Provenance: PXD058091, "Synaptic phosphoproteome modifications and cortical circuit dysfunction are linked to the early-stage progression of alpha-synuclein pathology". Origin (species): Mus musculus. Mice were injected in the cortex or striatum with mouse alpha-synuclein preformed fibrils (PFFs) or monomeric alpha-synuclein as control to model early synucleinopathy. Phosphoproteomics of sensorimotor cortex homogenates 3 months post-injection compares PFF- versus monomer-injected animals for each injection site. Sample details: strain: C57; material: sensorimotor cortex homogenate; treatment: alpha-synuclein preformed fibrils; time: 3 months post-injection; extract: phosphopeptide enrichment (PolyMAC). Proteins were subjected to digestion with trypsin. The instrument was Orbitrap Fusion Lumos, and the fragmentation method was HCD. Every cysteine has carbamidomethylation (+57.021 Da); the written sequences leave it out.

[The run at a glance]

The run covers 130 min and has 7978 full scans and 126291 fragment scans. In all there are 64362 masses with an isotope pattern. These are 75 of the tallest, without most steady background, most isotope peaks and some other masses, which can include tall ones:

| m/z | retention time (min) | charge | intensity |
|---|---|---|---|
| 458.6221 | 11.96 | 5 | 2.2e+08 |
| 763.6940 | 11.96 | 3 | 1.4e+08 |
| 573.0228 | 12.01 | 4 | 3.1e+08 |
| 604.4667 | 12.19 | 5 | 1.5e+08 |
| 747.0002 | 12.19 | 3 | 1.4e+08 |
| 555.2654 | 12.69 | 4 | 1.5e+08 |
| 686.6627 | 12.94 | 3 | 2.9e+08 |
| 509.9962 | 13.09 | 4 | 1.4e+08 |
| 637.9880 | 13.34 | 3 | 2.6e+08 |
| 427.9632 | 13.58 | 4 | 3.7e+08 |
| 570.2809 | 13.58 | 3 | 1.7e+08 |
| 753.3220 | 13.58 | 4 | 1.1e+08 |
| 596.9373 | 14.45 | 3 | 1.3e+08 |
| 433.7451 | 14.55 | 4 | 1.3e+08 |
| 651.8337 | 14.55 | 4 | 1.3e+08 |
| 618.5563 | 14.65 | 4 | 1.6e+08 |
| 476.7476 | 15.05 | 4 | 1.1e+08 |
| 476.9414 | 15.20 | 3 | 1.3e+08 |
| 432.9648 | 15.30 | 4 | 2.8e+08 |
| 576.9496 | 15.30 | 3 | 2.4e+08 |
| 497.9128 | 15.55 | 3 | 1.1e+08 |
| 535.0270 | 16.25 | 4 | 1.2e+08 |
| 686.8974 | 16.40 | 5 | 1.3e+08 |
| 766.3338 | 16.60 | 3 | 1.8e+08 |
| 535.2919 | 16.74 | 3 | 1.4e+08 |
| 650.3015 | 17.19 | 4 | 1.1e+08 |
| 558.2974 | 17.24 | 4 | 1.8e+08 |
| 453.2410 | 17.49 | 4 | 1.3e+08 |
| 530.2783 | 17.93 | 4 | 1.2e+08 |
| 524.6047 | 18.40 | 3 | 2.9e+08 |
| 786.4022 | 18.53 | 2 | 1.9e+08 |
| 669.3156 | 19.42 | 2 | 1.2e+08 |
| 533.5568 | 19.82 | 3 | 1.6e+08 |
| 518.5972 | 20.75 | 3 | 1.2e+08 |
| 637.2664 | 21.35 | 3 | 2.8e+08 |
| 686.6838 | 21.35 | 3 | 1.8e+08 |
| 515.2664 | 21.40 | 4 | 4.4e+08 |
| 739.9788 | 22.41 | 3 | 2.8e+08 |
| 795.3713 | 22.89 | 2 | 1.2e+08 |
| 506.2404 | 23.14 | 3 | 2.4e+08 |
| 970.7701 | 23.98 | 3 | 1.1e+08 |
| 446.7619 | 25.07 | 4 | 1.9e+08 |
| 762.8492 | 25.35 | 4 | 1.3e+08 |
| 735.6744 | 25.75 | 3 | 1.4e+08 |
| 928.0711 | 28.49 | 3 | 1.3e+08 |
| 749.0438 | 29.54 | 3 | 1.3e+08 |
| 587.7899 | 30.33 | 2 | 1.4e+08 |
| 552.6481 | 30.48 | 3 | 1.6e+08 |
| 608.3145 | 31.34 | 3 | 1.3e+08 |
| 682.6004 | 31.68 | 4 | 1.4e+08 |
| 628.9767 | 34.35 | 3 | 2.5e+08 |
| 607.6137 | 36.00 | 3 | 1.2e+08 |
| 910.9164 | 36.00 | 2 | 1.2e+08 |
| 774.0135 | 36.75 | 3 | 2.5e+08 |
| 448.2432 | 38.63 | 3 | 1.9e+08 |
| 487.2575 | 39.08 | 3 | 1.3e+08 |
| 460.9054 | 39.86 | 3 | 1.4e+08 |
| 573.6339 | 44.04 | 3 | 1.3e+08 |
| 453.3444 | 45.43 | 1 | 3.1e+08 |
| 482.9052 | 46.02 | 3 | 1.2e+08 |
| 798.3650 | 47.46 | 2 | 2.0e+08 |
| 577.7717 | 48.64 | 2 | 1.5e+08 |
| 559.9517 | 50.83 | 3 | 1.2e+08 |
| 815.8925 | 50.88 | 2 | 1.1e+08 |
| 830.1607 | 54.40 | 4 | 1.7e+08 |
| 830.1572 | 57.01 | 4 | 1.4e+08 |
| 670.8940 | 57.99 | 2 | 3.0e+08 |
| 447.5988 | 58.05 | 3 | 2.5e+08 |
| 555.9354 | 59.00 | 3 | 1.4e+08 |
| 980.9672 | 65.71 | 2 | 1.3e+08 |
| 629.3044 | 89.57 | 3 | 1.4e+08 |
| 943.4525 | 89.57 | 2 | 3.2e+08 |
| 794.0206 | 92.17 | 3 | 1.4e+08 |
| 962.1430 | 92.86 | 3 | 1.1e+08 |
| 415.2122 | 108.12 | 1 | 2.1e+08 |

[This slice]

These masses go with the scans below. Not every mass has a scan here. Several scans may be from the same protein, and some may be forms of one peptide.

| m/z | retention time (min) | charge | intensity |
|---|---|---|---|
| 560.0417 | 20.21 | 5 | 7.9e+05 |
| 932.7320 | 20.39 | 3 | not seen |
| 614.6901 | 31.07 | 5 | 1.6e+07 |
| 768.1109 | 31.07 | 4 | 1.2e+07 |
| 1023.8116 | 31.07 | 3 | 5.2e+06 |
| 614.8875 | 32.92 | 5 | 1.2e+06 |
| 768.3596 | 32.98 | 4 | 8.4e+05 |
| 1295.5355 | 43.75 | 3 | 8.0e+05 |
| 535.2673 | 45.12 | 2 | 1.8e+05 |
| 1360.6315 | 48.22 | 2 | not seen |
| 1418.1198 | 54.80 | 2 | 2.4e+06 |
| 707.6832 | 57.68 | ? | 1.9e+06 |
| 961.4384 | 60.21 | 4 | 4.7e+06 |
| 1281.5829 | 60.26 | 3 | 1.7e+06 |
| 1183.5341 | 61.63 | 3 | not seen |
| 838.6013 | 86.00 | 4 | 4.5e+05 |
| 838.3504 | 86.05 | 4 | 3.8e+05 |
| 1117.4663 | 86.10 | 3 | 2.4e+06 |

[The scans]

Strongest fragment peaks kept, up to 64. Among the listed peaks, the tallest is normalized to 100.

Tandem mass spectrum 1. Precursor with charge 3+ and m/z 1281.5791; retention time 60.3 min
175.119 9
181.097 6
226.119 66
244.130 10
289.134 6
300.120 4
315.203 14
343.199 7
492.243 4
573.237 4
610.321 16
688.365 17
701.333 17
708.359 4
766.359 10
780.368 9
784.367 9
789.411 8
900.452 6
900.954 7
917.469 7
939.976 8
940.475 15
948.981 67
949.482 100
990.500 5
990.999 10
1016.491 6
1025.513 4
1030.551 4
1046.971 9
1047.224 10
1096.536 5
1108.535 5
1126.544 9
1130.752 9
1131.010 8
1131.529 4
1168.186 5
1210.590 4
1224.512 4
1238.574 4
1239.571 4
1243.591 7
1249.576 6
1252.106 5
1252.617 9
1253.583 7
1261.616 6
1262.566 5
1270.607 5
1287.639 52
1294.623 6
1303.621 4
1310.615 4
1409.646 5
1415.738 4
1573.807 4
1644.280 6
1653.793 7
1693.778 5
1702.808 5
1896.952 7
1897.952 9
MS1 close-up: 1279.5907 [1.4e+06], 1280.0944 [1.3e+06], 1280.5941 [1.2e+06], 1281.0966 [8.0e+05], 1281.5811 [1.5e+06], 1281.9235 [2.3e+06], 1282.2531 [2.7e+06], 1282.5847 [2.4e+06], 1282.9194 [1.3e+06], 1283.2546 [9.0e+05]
Annotation: {"175.119": "y1 +R", "492.243": "y4 +TSE", "688.365": "y6 +PV", "789.411": "y7 +T", "917.469": "y8 +Q", "1030.551": "y9 +L", "1287.639": "y11 +PC", "1415.738": "y12 +K", "1573.807": "y14 +GT", "900.452": "y16++ +PE", "1896.952": "y17 +P", "948.981": "y17++", "244.130": "b3 +ATA", "343.199": "b4 +V", "1270.607": "y11-NH3", "939.976": "y17-H2O++", "940.475": "y17-NH3++", "990.500": "y18-H3PO4++", "226.119": "b3-H2O", "1025.513": "b10-H3PO4", "315.203": "a4", "289.134": "int(CK)", "610.321": "int(PPEGTK)", "900.954": "y16++ M+1", "949.482": "y17++ M+1", "990.999": "y18-H3PO4++ M+1", "1897.952": "y17 M+1"}
Top hit: ATAVPDS(+79.97)LCKTPEDIST(+79.97)PPEGTKPCLQTPVTSER
Conf.: 0.40
Other candidates: ATAVPDSLCKT(+79.97)PEDIST(+79.97)PPEGTKPCLQTPVTSER, 0.40
The site of the modification is ambiguous.
Source protein: Ankyrin-2 (Ank2, Q8C8R3), if the peptide is right

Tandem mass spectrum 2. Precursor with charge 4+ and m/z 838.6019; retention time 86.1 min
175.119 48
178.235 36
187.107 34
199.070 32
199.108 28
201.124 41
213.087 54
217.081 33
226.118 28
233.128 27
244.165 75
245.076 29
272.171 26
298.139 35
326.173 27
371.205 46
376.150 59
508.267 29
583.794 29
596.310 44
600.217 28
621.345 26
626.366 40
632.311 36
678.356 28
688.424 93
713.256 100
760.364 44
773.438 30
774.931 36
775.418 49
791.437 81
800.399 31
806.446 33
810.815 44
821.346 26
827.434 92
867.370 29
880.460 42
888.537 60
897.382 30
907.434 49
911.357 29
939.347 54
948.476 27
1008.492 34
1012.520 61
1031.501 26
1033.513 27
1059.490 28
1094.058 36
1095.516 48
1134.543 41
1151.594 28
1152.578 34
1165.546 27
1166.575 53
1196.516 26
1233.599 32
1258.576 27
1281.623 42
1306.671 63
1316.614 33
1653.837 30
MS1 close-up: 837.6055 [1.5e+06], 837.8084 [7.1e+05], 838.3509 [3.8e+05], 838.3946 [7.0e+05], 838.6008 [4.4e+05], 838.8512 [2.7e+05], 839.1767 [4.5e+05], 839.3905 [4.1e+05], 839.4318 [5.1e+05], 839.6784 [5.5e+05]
Annotation: {"244.165": "y2 +PK", "632.311": "y5 +DCL", "760.364": "y6 +Q", "907.434": "y7 +F", "1008.492": "y8 +T", "1095.516": "y9 +S", "1258.576": "y10 +Y", "217.081": "b2 +ES", "199.070": "b2-H2O"}
Top hit: ESES(+79.97)SDHPPMVSEEDISVGYSTFQDCLPK as its M+1 isotope
Conf.: 0.35
Other candidates: ESESS(+79.97)DHPPMVSEEDISVGYSTFQDCLPK as its M+1 isotope, 0.35; ESESSDHPPMVS(+79.97)EEDISVGYSTFQDCLPK as its M+1 isotope, 0.05
The site of the modification is ambiguous.
Source protein: Ankyrin-2 (Ank2, Q8C8R3), if the peptide is right

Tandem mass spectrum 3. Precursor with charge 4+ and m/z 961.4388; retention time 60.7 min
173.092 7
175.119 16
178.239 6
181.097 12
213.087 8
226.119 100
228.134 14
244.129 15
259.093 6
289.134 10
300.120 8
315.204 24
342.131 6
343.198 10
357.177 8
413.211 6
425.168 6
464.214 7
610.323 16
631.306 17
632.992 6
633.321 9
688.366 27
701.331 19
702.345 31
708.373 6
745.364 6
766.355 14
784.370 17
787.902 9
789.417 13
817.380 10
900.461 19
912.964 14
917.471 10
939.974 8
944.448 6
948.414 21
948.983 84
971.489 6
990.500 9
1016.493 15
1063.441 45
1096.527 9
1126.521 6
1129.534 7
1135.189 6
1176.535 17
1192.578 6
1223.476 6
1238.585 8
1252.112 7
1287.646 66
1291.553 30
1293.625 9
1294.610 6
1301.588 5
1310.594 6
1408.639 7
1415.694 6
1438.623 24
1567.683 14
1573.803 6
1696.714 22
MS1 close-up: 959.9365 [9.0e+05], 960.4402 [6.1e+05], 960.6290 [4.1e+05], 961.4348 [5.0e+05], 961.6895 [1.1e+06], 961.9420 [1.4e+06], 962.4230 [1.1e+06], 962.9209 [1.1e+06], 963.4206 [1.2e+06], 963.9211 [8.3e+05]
Annotation: {"175.119": "y1 +R", "688.366": "y6", "789.417": "y7 +T", "917.471": "y8 +Q", "1287.646": "y11 +PCL", "708.373": "y12++ +K", "1573.803": "y14 +GT", "900.461": "y16++ +PE", "948.983": "y17++ +P", "632.992": "y17+++", "173.092": "b2 +AT", "244.129": "b3 +A", "343.198": "b4 +V", "939.974": "y17-H2O++", "990.500": "y18-H3PO4++", "1301.588": "y23-NH3++", "1415.694": "y25-H3PO4++", "226.119": "b3-H2O", "315.204": "a4", "213.087": "int(PD)", "289.134": "int(CK)", "300.120": "int(PDS)", "342.131": "int(PED)", "610.323": "int(PPEGTK)", "701.331": "int(PDSLCK)", "633.321": "y17+++ M+1"}
Top hit: ATAVPDSLCKT(+79.97)PEDIST(+79.97)PPEGTKPCLQTPVTSER
Conf.: 0.50
Other candidates: ATAVPDS(+79.97)LCKTPEDIST(+79.97)PPEGTKPCLQTPVTSER, 0.20; ATAVPDSLCKTPEDIS(+79.97)T(+79.97)PPEGTKPCLQTPVTSER, 0.15
The site of the modification is ambiguous.
Source protein: Ankyrin-2 (Ank2, Q8C8R3), if the peptide is right
Further peaks fit a co-eluting peptide: VQEEFDIDMDAPETER (2+), giving b2 228.134, b3 357.177, y5 631.306, y6 702.345, y8 948.414, y9 1063.441, y11 1291.553, y12 1438.623, y14 1696.714

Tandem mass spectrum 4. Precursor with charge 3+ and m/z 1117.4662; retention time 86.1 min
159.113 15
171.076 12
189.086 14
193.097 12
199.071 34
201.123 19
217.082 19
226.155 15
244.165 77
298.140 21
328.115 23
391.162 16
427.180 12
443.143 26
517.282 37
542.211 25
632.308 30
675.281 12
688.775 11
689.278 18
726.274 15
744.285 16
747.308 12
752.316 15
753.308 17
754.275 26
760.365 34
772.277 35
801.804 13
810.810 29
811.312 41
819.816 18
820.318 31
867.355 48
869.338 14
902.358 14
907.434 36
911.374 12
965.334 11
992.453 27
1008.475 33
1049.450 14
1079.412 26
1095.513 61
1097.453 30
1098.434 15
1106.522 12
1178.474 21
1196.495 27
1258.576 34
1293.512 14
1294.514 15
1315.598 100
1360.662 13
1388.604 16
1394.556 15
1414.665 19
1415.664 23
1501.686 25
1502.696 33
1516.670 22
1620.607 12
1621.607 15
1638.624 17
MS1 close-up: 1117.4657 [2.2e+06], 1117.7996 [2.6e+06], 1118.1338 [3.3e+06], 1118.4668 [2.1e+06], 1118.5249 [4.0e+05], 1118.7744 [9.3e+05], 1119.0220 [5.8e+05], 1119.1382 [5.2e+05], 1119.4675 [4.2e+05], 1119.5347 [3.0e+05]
Annotation: {"244.165": "y2 +PK", "517.282": "y4 +CL", "632.308": "y5 +D", "760.365": "y6 +Q", "907.434": "y7 +F", "1008.475": "y8 +T", "1095.513": "y9 +S", "1258.576": "y10 +Y", "1315.598": "y11 +G", "1414.665": "y12 +V", "1501.686": "y13 +S", "217.082": "b2 +ES", "772.277": "b7", "1196.495": "b11", "226.155": "y2-H2O", "199.071": "b2-H2O", "328.115": "b3-H2O", "1079.412": "b10-H2O", "1178.474": "b11-H2O", "1394.556": "b13-H3PO4", "1638.624": "b15-H3PO4", "819.816": "b15-H3PO4++", "189.086": "a2", "201.123": "int(IS)", "391.162": "int(FQD)", "820.318": "b15-H3PO4++ M+1", "1415.664": "y12 M+1", "1502.696": "y13 M+1"}
Top hit: ESESSDHPPMVS(+79.97)EEDISVGYSTFQDCLPK
Conf.: 0.95
Source protein: Ankyrin-2 (Ank2, Q8C8R3)

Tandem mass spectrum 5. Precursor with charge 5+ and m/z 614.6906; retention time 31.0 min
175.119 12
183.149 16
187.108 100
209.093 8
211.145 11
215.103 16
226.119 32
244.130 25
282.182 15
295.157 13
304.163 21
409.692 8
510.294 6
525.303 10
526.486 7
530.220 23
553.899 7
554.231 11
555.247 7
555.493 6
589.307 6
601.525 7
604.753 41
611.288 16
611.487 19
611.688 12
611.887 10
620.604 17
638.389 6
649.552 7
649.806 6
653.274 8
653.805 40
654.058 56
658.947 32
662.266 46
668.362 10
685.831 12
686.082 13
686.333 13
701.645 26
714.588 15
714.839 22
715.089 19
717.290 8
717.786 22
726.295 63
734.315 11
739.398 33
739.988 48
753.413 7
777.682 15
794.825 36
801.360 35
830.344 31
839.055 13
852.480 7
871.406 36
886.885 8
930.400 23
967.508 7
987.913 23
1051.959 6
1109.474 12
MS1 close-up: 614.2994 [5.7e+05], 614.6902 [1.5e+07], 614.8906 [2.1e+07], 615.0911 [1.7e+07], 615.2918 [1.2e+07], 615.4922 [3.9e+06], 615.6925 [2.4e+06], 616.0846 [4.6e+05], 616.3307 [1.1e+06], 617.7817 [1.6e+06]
Annotation: {"175.119": "y1 +R", "304.163": "y2 +E", "589.307": "y4 +RE", "295.157": "y4++", "409.692": "y6++ +ND", "554.231": "y8++ +CE", "604.753": "y9++ +T", "662.266": "y10++ +D", "726.295": "y11++ +Q", "794.825": "y12++ +H", "530.220": "y12+++", "830.344": "y13++ +A", "553.899": "y13+++", "886.885": "y14++ +L", "930.400": "y15++ +S", "620.604": "y15+++", "987.913": "y16++ +D", "658.947": "y16+++", "1051.959": "y17++ +K", "701.645": "y17+++", "1109.474": "y18++ +D", "739.988": "y18+++", "777.682": "y19+++ +I", "801.360": "y20+++ +A", "839.055": "y21+++ +L", "871.406": "y22+++ +P", "215.103": "b2 +DV", "668.362": "b6", "739.398": "b7 +A", "852.480": "b8 +I", "967.508": "b9 +D", "717.290": "y11-H2O++", "717.786": "y11-NH3++", "187.108": "a2", "611.288": "parent-NH3^5", "183.149": "int(PL-CO)", "211.145": "int(PL)", "244.130": "int(DK)", "282.182": "int(PLA)", "510.294": "int(PLAID)", "638.389": "int(PLAIDK)", "611.487": "parent-NH3^5 M+1", "611.688": "parent-NH3^5 M+2", "611.887": "parent-NH3^5 M+3"}
Top hit: DVDKPLAIDKDSLAHQDTCENDREER
Conf.: 0.99
Source protein: Ankyrin-2 (Ank2, Q8C8R3)

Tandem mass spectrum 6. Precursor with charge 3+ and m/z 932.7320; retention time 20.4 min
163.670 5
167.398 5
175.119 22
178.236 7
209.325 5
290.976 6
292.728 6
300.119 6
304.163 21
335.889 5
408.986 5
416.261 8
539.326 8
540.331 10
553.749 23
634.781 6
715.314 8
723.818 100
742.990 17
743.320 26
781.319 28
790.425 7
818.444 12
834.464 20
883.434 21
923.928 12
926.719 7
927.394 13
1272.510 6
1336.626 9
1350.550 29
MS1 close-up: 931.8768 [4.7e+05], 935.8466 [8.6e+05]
Annotation: {"175.119": "y1 +R", "304.163": "y2 +E", "723.818": "y11++", "781.319": "y12++ +D", "553.749": "b10++", "1350.550": "b12 +ED", "715.314": "b13-H2O++", "926.719": "parent-H2O+++"}
Top hit: IPDEN(+0.98)GHDRAEDPQDEQERMEER
Conf.: 0.60
Source protein: Ankyrin-2 (Ank2, Q8C8R3), if the peptide is right

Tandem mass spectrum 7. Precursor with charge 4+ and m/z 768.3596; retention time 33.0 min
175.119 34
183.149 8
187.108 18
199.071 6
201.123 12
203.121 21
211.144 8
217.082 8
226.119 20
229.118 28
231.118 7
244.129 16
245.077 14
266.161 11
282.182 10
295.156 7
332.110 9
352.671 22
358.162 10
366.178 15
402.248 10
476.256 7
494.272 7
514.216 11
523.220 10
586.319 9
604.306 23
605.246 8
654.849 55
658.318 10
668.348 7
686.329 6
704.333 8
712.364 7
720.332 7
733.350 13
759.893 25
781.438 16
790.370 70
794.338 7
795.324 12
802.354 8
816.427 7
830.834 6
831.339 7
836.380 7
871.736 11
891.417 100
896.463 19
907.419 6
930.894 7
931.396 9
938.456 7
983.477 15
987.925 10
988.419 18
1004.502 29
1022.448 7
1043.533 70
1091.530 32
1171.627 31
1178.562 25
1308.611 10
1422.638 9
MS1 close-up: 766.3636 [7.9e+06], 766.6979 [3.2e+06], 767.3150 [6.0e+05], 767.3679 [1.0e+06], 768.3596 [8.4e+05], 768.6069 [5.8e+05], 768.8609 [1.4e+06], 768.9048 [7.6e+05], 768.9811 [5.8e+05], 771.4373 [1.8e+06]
Compared with scan 5, this peptide measures about 0.99 Da heavier. Shared peaks include scan 5's y1 and y4++. Moved by the same mass, divided by the ion's charge: scan 5's y9++ to 605.246, y12++ to 795.324, y13++ to 830.834, y15++ to 930.894, y16++ to 988.419.
Annotation: {"175.119": "y1 +R", "295.156": "y4++ +REE", "704.333": "y5 +D", "352.671": "y5++", "605.246": "y9++", "795.324": "y12++ +HQD", "830.834": "y13++ +A", "930.894": "y15++ +SL", "988.419": "y16++ +D", "871.736": "y22+++", "686.329": "y5-H2O", "187.108": "a2", "831.339": "y13++ M+1", "931.396": "y15++ M+1"}
Top hit: DVDKPLAIDKDSLAHQDTCEN(+0.98)DREER
Conf.: 0.90
Source protein: Ankyrin-2 (Ank2, Q8C8R3)

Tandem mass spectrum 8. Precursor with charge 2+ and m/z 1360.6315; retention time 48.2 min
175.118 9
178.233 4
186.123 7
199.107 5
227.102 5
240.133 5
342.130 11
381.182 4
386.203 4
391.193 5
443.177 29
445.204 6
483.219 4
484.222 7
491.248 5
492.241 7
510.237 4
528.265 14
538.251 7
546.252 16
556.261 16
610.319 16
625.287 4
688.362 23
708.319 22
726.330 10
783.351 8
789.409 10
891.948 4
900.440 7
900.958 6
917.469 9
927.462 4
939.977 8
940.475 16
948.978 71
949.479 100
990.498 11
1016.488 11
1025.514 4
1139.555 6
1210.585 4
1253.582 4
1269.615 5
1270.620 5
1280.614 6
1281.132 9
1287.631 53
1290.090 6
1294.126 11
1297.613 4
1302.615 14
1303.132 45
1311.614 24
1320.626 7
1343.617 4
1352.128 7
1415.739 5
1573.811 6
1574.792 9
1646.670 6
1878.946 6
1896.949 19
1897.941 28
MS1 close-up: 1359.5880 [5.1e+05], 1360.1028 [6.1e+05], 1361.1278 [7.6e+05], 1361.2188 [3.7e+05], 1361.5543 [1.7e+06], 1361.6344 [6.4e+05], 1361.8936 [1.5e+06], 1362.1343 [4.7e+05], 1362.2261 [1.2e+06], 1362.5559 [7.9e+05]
Annotation: {"175.118": "y1 +R", "391.193": "y3 +SE", "492.241": "y4 +T", "688.362": "y6 +PV", "789.409": "y7 +T", "917.469": "y8 +Q", "1287.631": "y11 +PCL", "1415.739": "y12 +K", "1573.811": "y14 +GT", "1896.949": "y17 +PPE", "948.978": "y17++", "199.107": "b2 +TP", "443.177": "b4 +ED", "556.261": "b5 +I", "1269.615": "y11-H2O", "1270.620": "y11-NH3", "1878.946": "y17-H2O", "939.977": "y17-H2O++", "990.498": "y18-H3PO4++", "538.251": "b5-H2O", "625.287": "b6-H2O", "726.330": "b7-H3PO4", "1016.488": "b19-H3PO4++", "528.265": "a5", "227.102": "int(PE)", "342.130": "int(PED)", "610.319": "int(PPEGTK)", "940.475": "y17-H2O++ M+1", "949.479": "y17++ M+1", "1897.941": "y17 M+1"}
Top hit: TPEDIST(+79.97)PPEGTKPCLQTPVTSER
Conf.: 0.98
Source protein: Ankyrin-2 (Ank2, Q8C8R3)

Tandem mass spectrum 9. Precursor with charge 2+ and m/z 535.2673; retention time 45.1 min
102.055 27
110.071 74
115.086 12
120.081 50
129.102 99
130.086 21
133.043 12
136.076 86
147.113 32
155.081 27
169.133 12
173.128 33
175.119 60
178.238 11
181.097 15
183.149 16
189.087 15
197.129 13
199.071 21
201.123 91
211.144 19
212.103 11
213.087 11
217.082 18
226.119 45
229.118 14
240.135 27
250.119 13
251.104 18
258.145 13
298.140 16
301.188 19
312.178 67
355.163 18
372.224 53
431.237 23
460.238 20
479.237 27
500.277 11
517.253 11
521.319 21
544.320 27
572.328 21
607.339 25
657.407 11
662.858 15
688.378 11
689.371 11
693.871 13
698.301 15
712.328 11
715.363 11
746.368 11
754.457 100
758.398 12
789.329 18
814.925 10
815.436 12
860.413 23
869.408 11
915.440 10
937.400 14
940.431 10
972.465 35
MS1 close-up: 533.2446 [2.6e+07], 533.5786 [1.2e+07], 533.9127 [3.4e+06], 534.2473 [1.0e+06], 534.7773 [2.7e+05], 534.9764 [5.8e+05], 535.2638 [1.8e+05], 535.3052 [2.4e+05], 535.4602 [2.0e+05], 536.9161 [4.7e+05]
Annotation: {"147.113": "y1 +K", "372.224": "y3 +PQ", "715.363": "y6 +VED", "915.440": "y8 +AE", "972.465": "y9 +G", "155.081": "b2 +PG", "226.119": "b3 +A", "355.163": "b4 +E", "698.301": "b7 +VED", "129.102": "y1-H2O", "130.086": "y1-NH3", "258.145": "y2-NH3", "102.055": "imm(E)"}
Top hit: PGAEVEDPQK
Conf.: 0.90
Source protein: Ankyrin-2 (Ank2, Q8C8R3)

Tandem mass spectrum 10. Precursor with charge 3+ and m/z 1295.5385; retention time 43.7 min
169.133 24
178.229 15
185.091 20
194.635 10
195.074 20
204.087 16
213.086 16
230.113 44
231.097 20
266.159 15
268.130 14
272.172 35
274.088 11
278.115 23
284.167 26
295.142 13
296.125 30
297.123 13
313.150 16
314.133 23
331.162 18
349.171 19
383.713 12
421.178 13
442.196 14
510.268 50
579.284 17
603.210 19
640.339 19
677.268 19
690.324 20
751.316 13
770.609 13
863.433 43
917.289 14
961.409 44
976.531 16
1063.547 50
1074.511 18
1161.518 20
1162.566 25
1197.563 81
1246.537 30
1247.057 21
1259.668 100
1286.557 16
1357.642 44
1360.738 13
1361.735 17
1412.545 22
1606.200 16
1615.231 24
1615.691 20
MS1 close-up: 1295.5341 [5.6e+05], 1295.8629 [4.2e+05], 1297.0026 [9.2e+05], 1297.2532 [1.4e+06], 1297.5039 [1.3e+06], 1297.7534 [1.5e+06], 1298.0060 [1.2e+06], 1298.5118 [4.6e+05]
Annotation: {"284.167": "y2 +HK", "510.268": "y4 +PE", "677.268": "y5 +S(+79.97)", "961.409": "y8 +GVQ", "1074.511": "y9 +L", "1161.518": "y10 +S", "1357.642": "y12 +PV", "231.097": "b2 +ET", "266.159": "y2-H2O", "579.284": "y5-H3PO4", "863.433": "y8-H3PO4", "976.531": "y9-H3PO4", "1063.547": "y10-H3PO4", "1259.668": "y12-H3PO4", "1360.738": "y13-H3PO4", "213.086": "b2-H2O", "314.133": "b3-H2O", "442.196": "b4-H2O", "185.091": "int(PS)", "230.113": "int(TQ)", "313.150": "int(TTQ-H2O)", "331.162": "int(TTQ)", "603.210": "int(PETCD)", "1361.735": "y13-H3PO4 M+1"}
Top hit: ETTQPETCDGHGCETVS(+79.97)PSNSATPVSLGVQS(+79.97)PEHK as its M+1 isotope
Conf.: 0.30
Other candidates: ETTQPETCDGHGCETVSPS(+79.97)NSATPVSLGVQS(+79.97)PEHK as its M+1 isotope, 0.10; ETTQPETCDGHGCETVSPSNSAT(+79.97)PVSLGVQS(+79.97)PEHK as its M+1 isotope, 0.10; ETTQPETCDGHGCETVSPSNS(+79.97)ATPVSLGVQS(+79.97)PEHK as its M+1 isotope, 0.10
The site of the modification is ambiguous.
Source protein: Ankyrin-2 (Ank2, Q8C8R3), if the peptide is right

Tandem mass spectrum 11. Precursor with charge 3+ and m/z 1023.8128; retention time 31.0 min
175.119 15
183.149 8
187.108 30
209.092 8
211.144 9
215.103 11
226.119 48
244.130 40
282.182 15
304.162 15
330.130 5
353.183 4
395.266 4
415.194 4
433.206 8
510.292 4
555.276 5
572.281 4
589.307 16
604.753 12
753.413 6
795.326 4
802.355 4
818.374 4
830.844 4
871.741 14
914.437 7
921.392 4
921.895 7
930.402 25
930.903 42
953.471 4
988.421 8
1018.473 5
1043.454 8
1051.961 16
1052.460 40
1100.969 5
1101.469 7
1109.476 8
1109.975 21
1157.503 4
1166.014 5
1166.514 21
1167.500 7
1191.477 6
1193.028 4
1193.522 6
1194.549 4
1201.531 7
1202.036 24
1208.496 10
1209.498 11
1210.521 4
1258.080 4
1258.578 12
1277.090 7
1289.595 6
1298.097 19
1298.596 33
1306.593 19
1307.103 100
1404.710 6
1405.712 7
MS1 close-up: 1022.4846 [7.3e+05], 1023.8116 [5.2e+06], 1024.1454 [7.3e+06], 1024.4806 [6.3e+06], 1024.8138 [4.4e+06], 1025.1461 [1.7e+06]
Same neutral mass as scan 5, in a different charge state and at about the same time. The peaks in common include that scan's b2, y1, y2, y4, y9++, y15++, y17++ and y18++.
Annotation: {"175.119": "y1 +R", "304.162": "y2 +E", "433.206": "y3 +E", "589.307": "y4 +R", "818.374": "y6 +ND", "1208.496": "y9 +TCE", "604.753": "y9++", "930.402": "y15++", "1051.961": "y17++ +KD", "1109.476": "y18++ +D", "1166.014": "y19++ +I", "1201.531": "y20++ +A", "1258.080": "y21++ +L", "1306.593": "y22++ +P", "215.103": "b2 +DV", "330.130": "b3 +D", "555.276": "b5 +KP", "415.194": "y3-H2O", "572.281": "y4-NH3", "1191.477": "y9-NH3", "921.392": "y15-H2O++", "921.895": "y15-NH3++", "1043.454": "y17-NH3++", "1100.969": "y18-NH3++", "1157.503": "y19-NH3++", "1193.028": "y20-NH3++", "1298.097": "y22-NH3++", "187.108": "a2", "282.182": "int(PLA)", "395.266": "int(PLAI)", "510.292": "int(PLAID)", "930.903": "y15++ M+1", "1101.469": "y18-NH3++ M+1", "1193.522": "y20-NH3++ M+1", "1209.498": "y9 M+1", "1298.596": "y22-NH3++ M+1"}
Top hit: DVDKPLAIDKDSLAHQDTCENDREER
Conf.: 0.99
Source protein: Ankyrin-2 (Ank2, Q8C8R3)

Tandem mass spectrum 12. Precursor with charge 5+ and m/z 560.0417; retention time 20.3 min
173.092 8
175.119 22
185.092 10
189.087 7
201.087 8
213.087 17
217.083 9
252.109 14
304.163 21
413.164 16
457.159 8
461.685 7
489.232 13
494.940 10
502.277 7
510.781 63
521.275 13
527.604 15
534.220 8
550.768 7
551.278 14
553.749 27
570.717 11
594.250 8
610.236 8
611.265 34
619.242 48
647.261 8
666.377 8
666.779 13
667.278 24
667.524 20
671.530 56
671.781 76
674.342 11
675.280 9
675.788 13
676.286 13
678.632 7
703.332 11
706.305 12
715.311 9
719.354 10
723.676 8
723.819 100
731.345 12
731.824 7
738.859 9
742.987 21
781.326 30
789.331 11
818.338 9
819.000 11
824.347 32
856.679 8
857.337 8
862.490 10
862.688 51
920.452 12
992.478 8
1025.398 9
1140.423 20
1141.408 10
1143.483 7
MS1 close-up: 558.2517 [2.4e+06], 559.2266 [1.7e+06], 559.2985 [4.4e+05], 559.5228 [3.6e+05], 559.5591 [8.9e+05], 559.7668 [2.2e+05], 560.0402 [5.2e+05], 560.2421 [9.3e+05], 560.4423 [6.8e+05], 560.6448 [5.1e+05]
Annotation: {"175.119": "y1 +R", "304.163": "y2 +E", "489.232": "y7++", "611.265": "y9++ +DE", "723.819": "y11++ +PQ", "781.326": "y12++ +D", "742.987": "y18+++", "824.347": "y20+++ +EN(+0.98)", "862.688": "y21+++ +D", "553.749": "b10++", "675.788": "b12++ +ED", "703.332": "y5-NH3", "610.236": "b6-NH3", "666.779": "b12-H2O++", "667.278": "b12-NH3++", "715.311": "b13-H2O++", "457.159": "int(PDEN(+0.98))", "676.286": "b12++ M+1"}
Top hit: IPDEN(+0.98)GHDRAEDPQDEQERMEER
Conf.: 0.80
Source protein: Ankyrin-2 (Ank2, Q8C8R3), if the peptide is right

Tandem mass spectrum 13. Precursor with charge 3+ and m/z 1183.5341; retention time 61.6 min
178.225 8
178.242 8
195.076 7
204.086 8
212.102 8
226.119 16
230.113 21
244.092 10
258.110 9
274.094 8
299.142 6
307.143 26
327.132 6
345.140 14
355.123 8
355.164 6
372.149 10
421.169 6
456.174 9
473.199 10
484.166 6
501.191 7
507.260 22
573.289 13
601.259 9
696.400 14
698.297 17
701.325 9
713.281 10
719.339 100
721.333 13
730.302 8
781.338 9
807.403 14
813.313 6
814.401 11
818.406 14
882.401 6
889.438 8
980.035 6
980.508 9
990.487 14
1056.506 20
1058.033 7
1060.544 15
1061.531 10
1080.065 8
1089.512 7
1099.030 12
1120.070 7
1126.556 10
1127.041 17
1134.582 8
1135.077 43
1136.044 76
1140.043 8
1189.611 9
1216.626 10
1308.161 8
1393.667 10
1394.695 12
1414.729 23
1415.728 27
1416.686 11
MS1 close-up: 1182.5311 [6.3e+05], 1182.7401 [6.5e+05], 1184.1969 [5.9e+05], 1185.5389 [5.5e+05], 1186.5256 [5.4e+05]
Annotation: {"307.143": "y2 +CK", "507.260": "y4 +SL", "719.339": "y6 +PD", "818.406": "y7 +V", "889.438": "y8 +A", "990.487": "y9 +T", "1061.531": "y10 +A", "1189.611": "y11 +K", "1414.729": "y13 +PQ", "1056.506": "y20++", "230.113": "b2 +TQ", "345.140": "b3 +D", "473.199": "b4 +Q", "601.259": "b5 +Q", "730.302": "b6 +E", "701.325": "y6-H2O", "212.102": "b2-H2O", "327.132": "b3-H2O", "456.174": "b4-NH3", "713.281": "b6-NH3", "226.119": "int(PGA)", "258.110": "int(GAE)", "372.149": "int(QDQ)", "421.169": "int(QEY)", "501.191": "int(DQQE)", "1415.728": "y13 M+1"}
Top hit: TQDQQEYYVTT(+79.97)PGAEVEDPQKATAVPDSLCK
Conf.: 0.50
Other candidates: TQDQQEYY(+79.97)VTTPGAEVEDPQKATAVPDSLCK, 0.20; TQDQQEY(+79.97)YVTTPGAEVEDPQKATAVPDSLCK, 0.15; TQDQQEYYVT(+79.97)TPGAEVEDPQKATAVPDSLCK, 0.15
The site of the modification is ambiguous.
Source protein: Ankyrin-2 (Ank2, Q8C8R3)

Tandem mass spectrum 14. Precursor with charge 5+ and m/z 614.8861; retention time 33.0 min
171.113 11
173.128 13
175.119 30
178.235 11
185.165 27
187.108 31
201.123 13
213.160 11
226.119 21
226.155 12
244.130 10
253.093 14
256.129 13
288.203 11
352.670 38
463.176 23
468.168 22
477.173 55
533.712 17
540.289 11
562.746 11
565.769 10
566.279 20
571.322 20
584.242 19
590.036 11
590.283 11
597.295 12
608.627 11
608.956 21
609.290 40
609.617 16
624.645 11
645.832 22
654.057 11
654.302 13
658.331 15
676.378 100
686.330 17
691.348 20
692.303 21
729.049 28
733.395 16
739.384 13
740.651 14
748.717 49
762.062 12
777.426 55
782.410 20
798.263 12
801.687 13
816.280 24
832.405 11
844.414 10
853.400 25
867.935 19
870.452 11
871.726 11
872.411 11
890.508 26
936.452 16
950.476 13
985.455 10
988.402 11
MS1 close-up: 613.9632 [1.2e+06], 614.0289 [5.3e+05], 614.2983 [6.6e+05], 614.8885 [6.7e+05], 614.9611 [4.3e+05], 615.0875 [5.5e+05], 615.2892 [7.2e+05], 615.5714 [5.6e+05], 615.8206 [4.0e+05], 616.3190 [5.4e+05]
Annotation: {"175.119": "y1 +R", "352.670": "y5++", "988.402": "y16++", "801.687": "y20+++", "871.726": "y22+++ +PL", "739.384": "b7", "540.289": "b15+++", "686.330": "y5-H2O", "950.476": "b9-NH3", "597.295": "b11-NH3++", "187.108": "a2"}
Top hit: DVDKPLAIDKDSLAHQDTCEN(+0.98)DREER
Conf.: 0.45
Source protein: Ankyrin-2 (Ank2, Q8C8R3), if the peptide is right

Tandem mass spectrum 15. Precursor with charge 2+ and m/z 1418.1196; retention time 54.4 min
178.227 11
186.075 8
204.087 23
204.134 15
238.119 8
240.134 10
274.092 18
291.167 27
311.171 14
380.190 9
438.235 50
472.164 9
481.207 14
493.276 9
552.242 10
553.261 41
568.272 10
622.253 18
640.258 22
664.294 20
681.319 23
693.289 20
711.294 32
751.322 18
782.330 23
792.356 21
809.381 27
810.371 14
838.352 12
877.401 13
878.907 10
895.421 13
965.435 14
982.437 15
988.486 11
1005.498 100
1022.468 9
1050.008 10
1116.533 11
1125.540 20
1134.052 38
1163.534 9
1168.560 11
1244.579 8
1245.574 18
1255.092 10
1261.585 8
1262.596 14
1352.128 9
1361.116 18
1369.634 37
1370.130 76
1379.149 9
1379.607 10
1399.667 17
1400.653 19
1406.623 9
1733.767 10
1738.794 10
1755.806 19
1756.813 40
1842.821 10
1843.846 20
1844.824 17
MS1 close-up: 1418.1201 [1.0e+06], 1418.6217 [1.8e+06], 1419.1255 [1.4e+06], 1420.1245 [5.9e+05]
Annotation: {"204.134": "y2 +GK", "291.167": "y3 +S", "438.235": "y4 +F", "553.261": "y5 +D", "681.319": "y6 +Q", "809.381": "y7 +Q", "1005.498": "y9 +PV", "1262.596": "y11 +QE", "1399.667": "y12 +H", "1755.806": "y15 +PQM", "1842.821": "y16 +S", "664.294": "y6-NH3", "792.356": "y7-NH3", "988.486": "y9-NH3", "1116.533": "y10-H2O", "1244.579": "y11-H2O", "1245.574": "y11-NH3", "1738.794": "y15-NH3", "472.164": "b5-H3PO4", "640.258": "b7-H3PO4", "711.294": "b8-H3PO4", "782.330": "b9-H3PO4", "895.421": "b10-H3PO4", "982.437": "b11-H3PO4", "240.134": "int(PAA)", "311.171": "int(PAAA)", "568.272": "int(PVQQD)", "751.322": "int(PQMHQE)"}
Top hit: TEGDS(+79.97)PAAALSPQMHQEPVQQDFSGK
Conf.: 0.50
Other candidates: T(+79.97)EGDSPAAALSPQMHQEPVQQDFSGK, 0.40; TEGDSPAAALS(+79.97)PQMHQEPVQQDFSGK, 0.05
The site of the modification is ambiguous.
Source protein: Ankyrin-2 (Ank2, Q8C8R3)

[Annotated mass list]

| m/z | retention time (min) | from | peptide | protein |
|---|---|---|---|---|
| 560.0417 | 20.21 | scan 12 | IPDEN(+0.98)GHDRAEDPQDEQERMEER (uncertain) | Ank2, if the peptide is right |
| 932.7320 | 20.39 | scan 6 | IPDEN(+0.98)GHDRAEDPQDEQERMEER (uncertain) | Ank2, if the peptide is right |
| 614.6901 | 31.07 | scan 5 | DVDKPLAIDKDSLAHQDTCENDREER | Ank2 |
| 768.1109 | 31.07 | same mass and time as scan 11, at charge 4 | DVDKPLAIDKDSLAHQDTCENDREER | Ank2 |
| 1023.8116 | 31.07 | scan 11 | DVDKPLAIDKDSLAHQDTCENDREER | Ank2 |
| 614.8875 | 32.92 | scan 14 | DVDKPLAIDKDSLAHQDTCEN(+0.98)DREER (only a guess) | Ank2, if the peptide is right |
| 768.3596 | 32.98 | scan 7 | DVDKPLAIDKDSLAHQDTCEN(+0.98)DREER | Ank2 |
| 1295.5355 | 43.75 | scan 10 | ETTQPETCDGHGCETVS(+79.97)PSNSATPVSLGVQS(+79.97)PEHK as its M+1 isotope (only a guess) | Ank2, if the peptide is right |
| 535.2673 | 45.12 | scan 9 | PGAEVEDPQK | Ank2 |
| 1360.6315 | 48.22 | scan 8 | TPEDIST(+79.97)PPEGTKPCLQTPVTSER | Ank2 |
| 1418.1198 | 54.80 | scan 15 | TEGDS(+79.97)PAAALSPQMHQEPVQQDFSGK (site uncertain) | Ank2 |
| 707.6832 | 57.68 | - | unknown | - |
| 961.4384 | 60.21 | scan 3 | ATAVPDSLCKT(+79.97)PEDIST(+79.97)PPEGTKPCLQTPVTSER (only a guess) | Ank2, if the peptide is right |
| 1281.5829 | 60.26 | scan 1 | ATAVPDS(+79.97)LCKTPEDIST(+79.97)PPEGTKPCLQTPVTSER (only a guess) | Ank2, if the peptide is right |
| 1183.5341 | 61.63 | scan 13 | TQDQQEYYVTT(+79.97)PGAEVEDPQKATAVPDSLCK (site uncertain) | Ank2 |
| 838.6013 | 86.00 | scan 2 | ESES(+79.97)SDHPPMVSEEDISVGYSTFQDCLPK as its M+1 isotope (only a guess) | Ank2, if the peptide is right |
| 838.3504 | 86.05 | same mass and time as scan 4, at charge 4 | ESESSDHPPMVS(+79.97)EEDISVGYSTFQDCLPK | Ank2 |
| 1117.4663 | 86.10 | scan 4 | ESESSDHPPMVS(+79.97)EEDISVGYSTFQDCLPK | Ank2 |

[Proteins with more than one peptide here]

- Scans 4, 5, 7, 8, 9, 11, 13 and 15: 6 peptides of Ankyrin-2 (Ank2, Q8C8R3). These scans cover residues 2760-2785 and 3653-3762 of its 3898 residues. Scans 1, 2, 3, 6, 10, 12 and 14 may belong here too.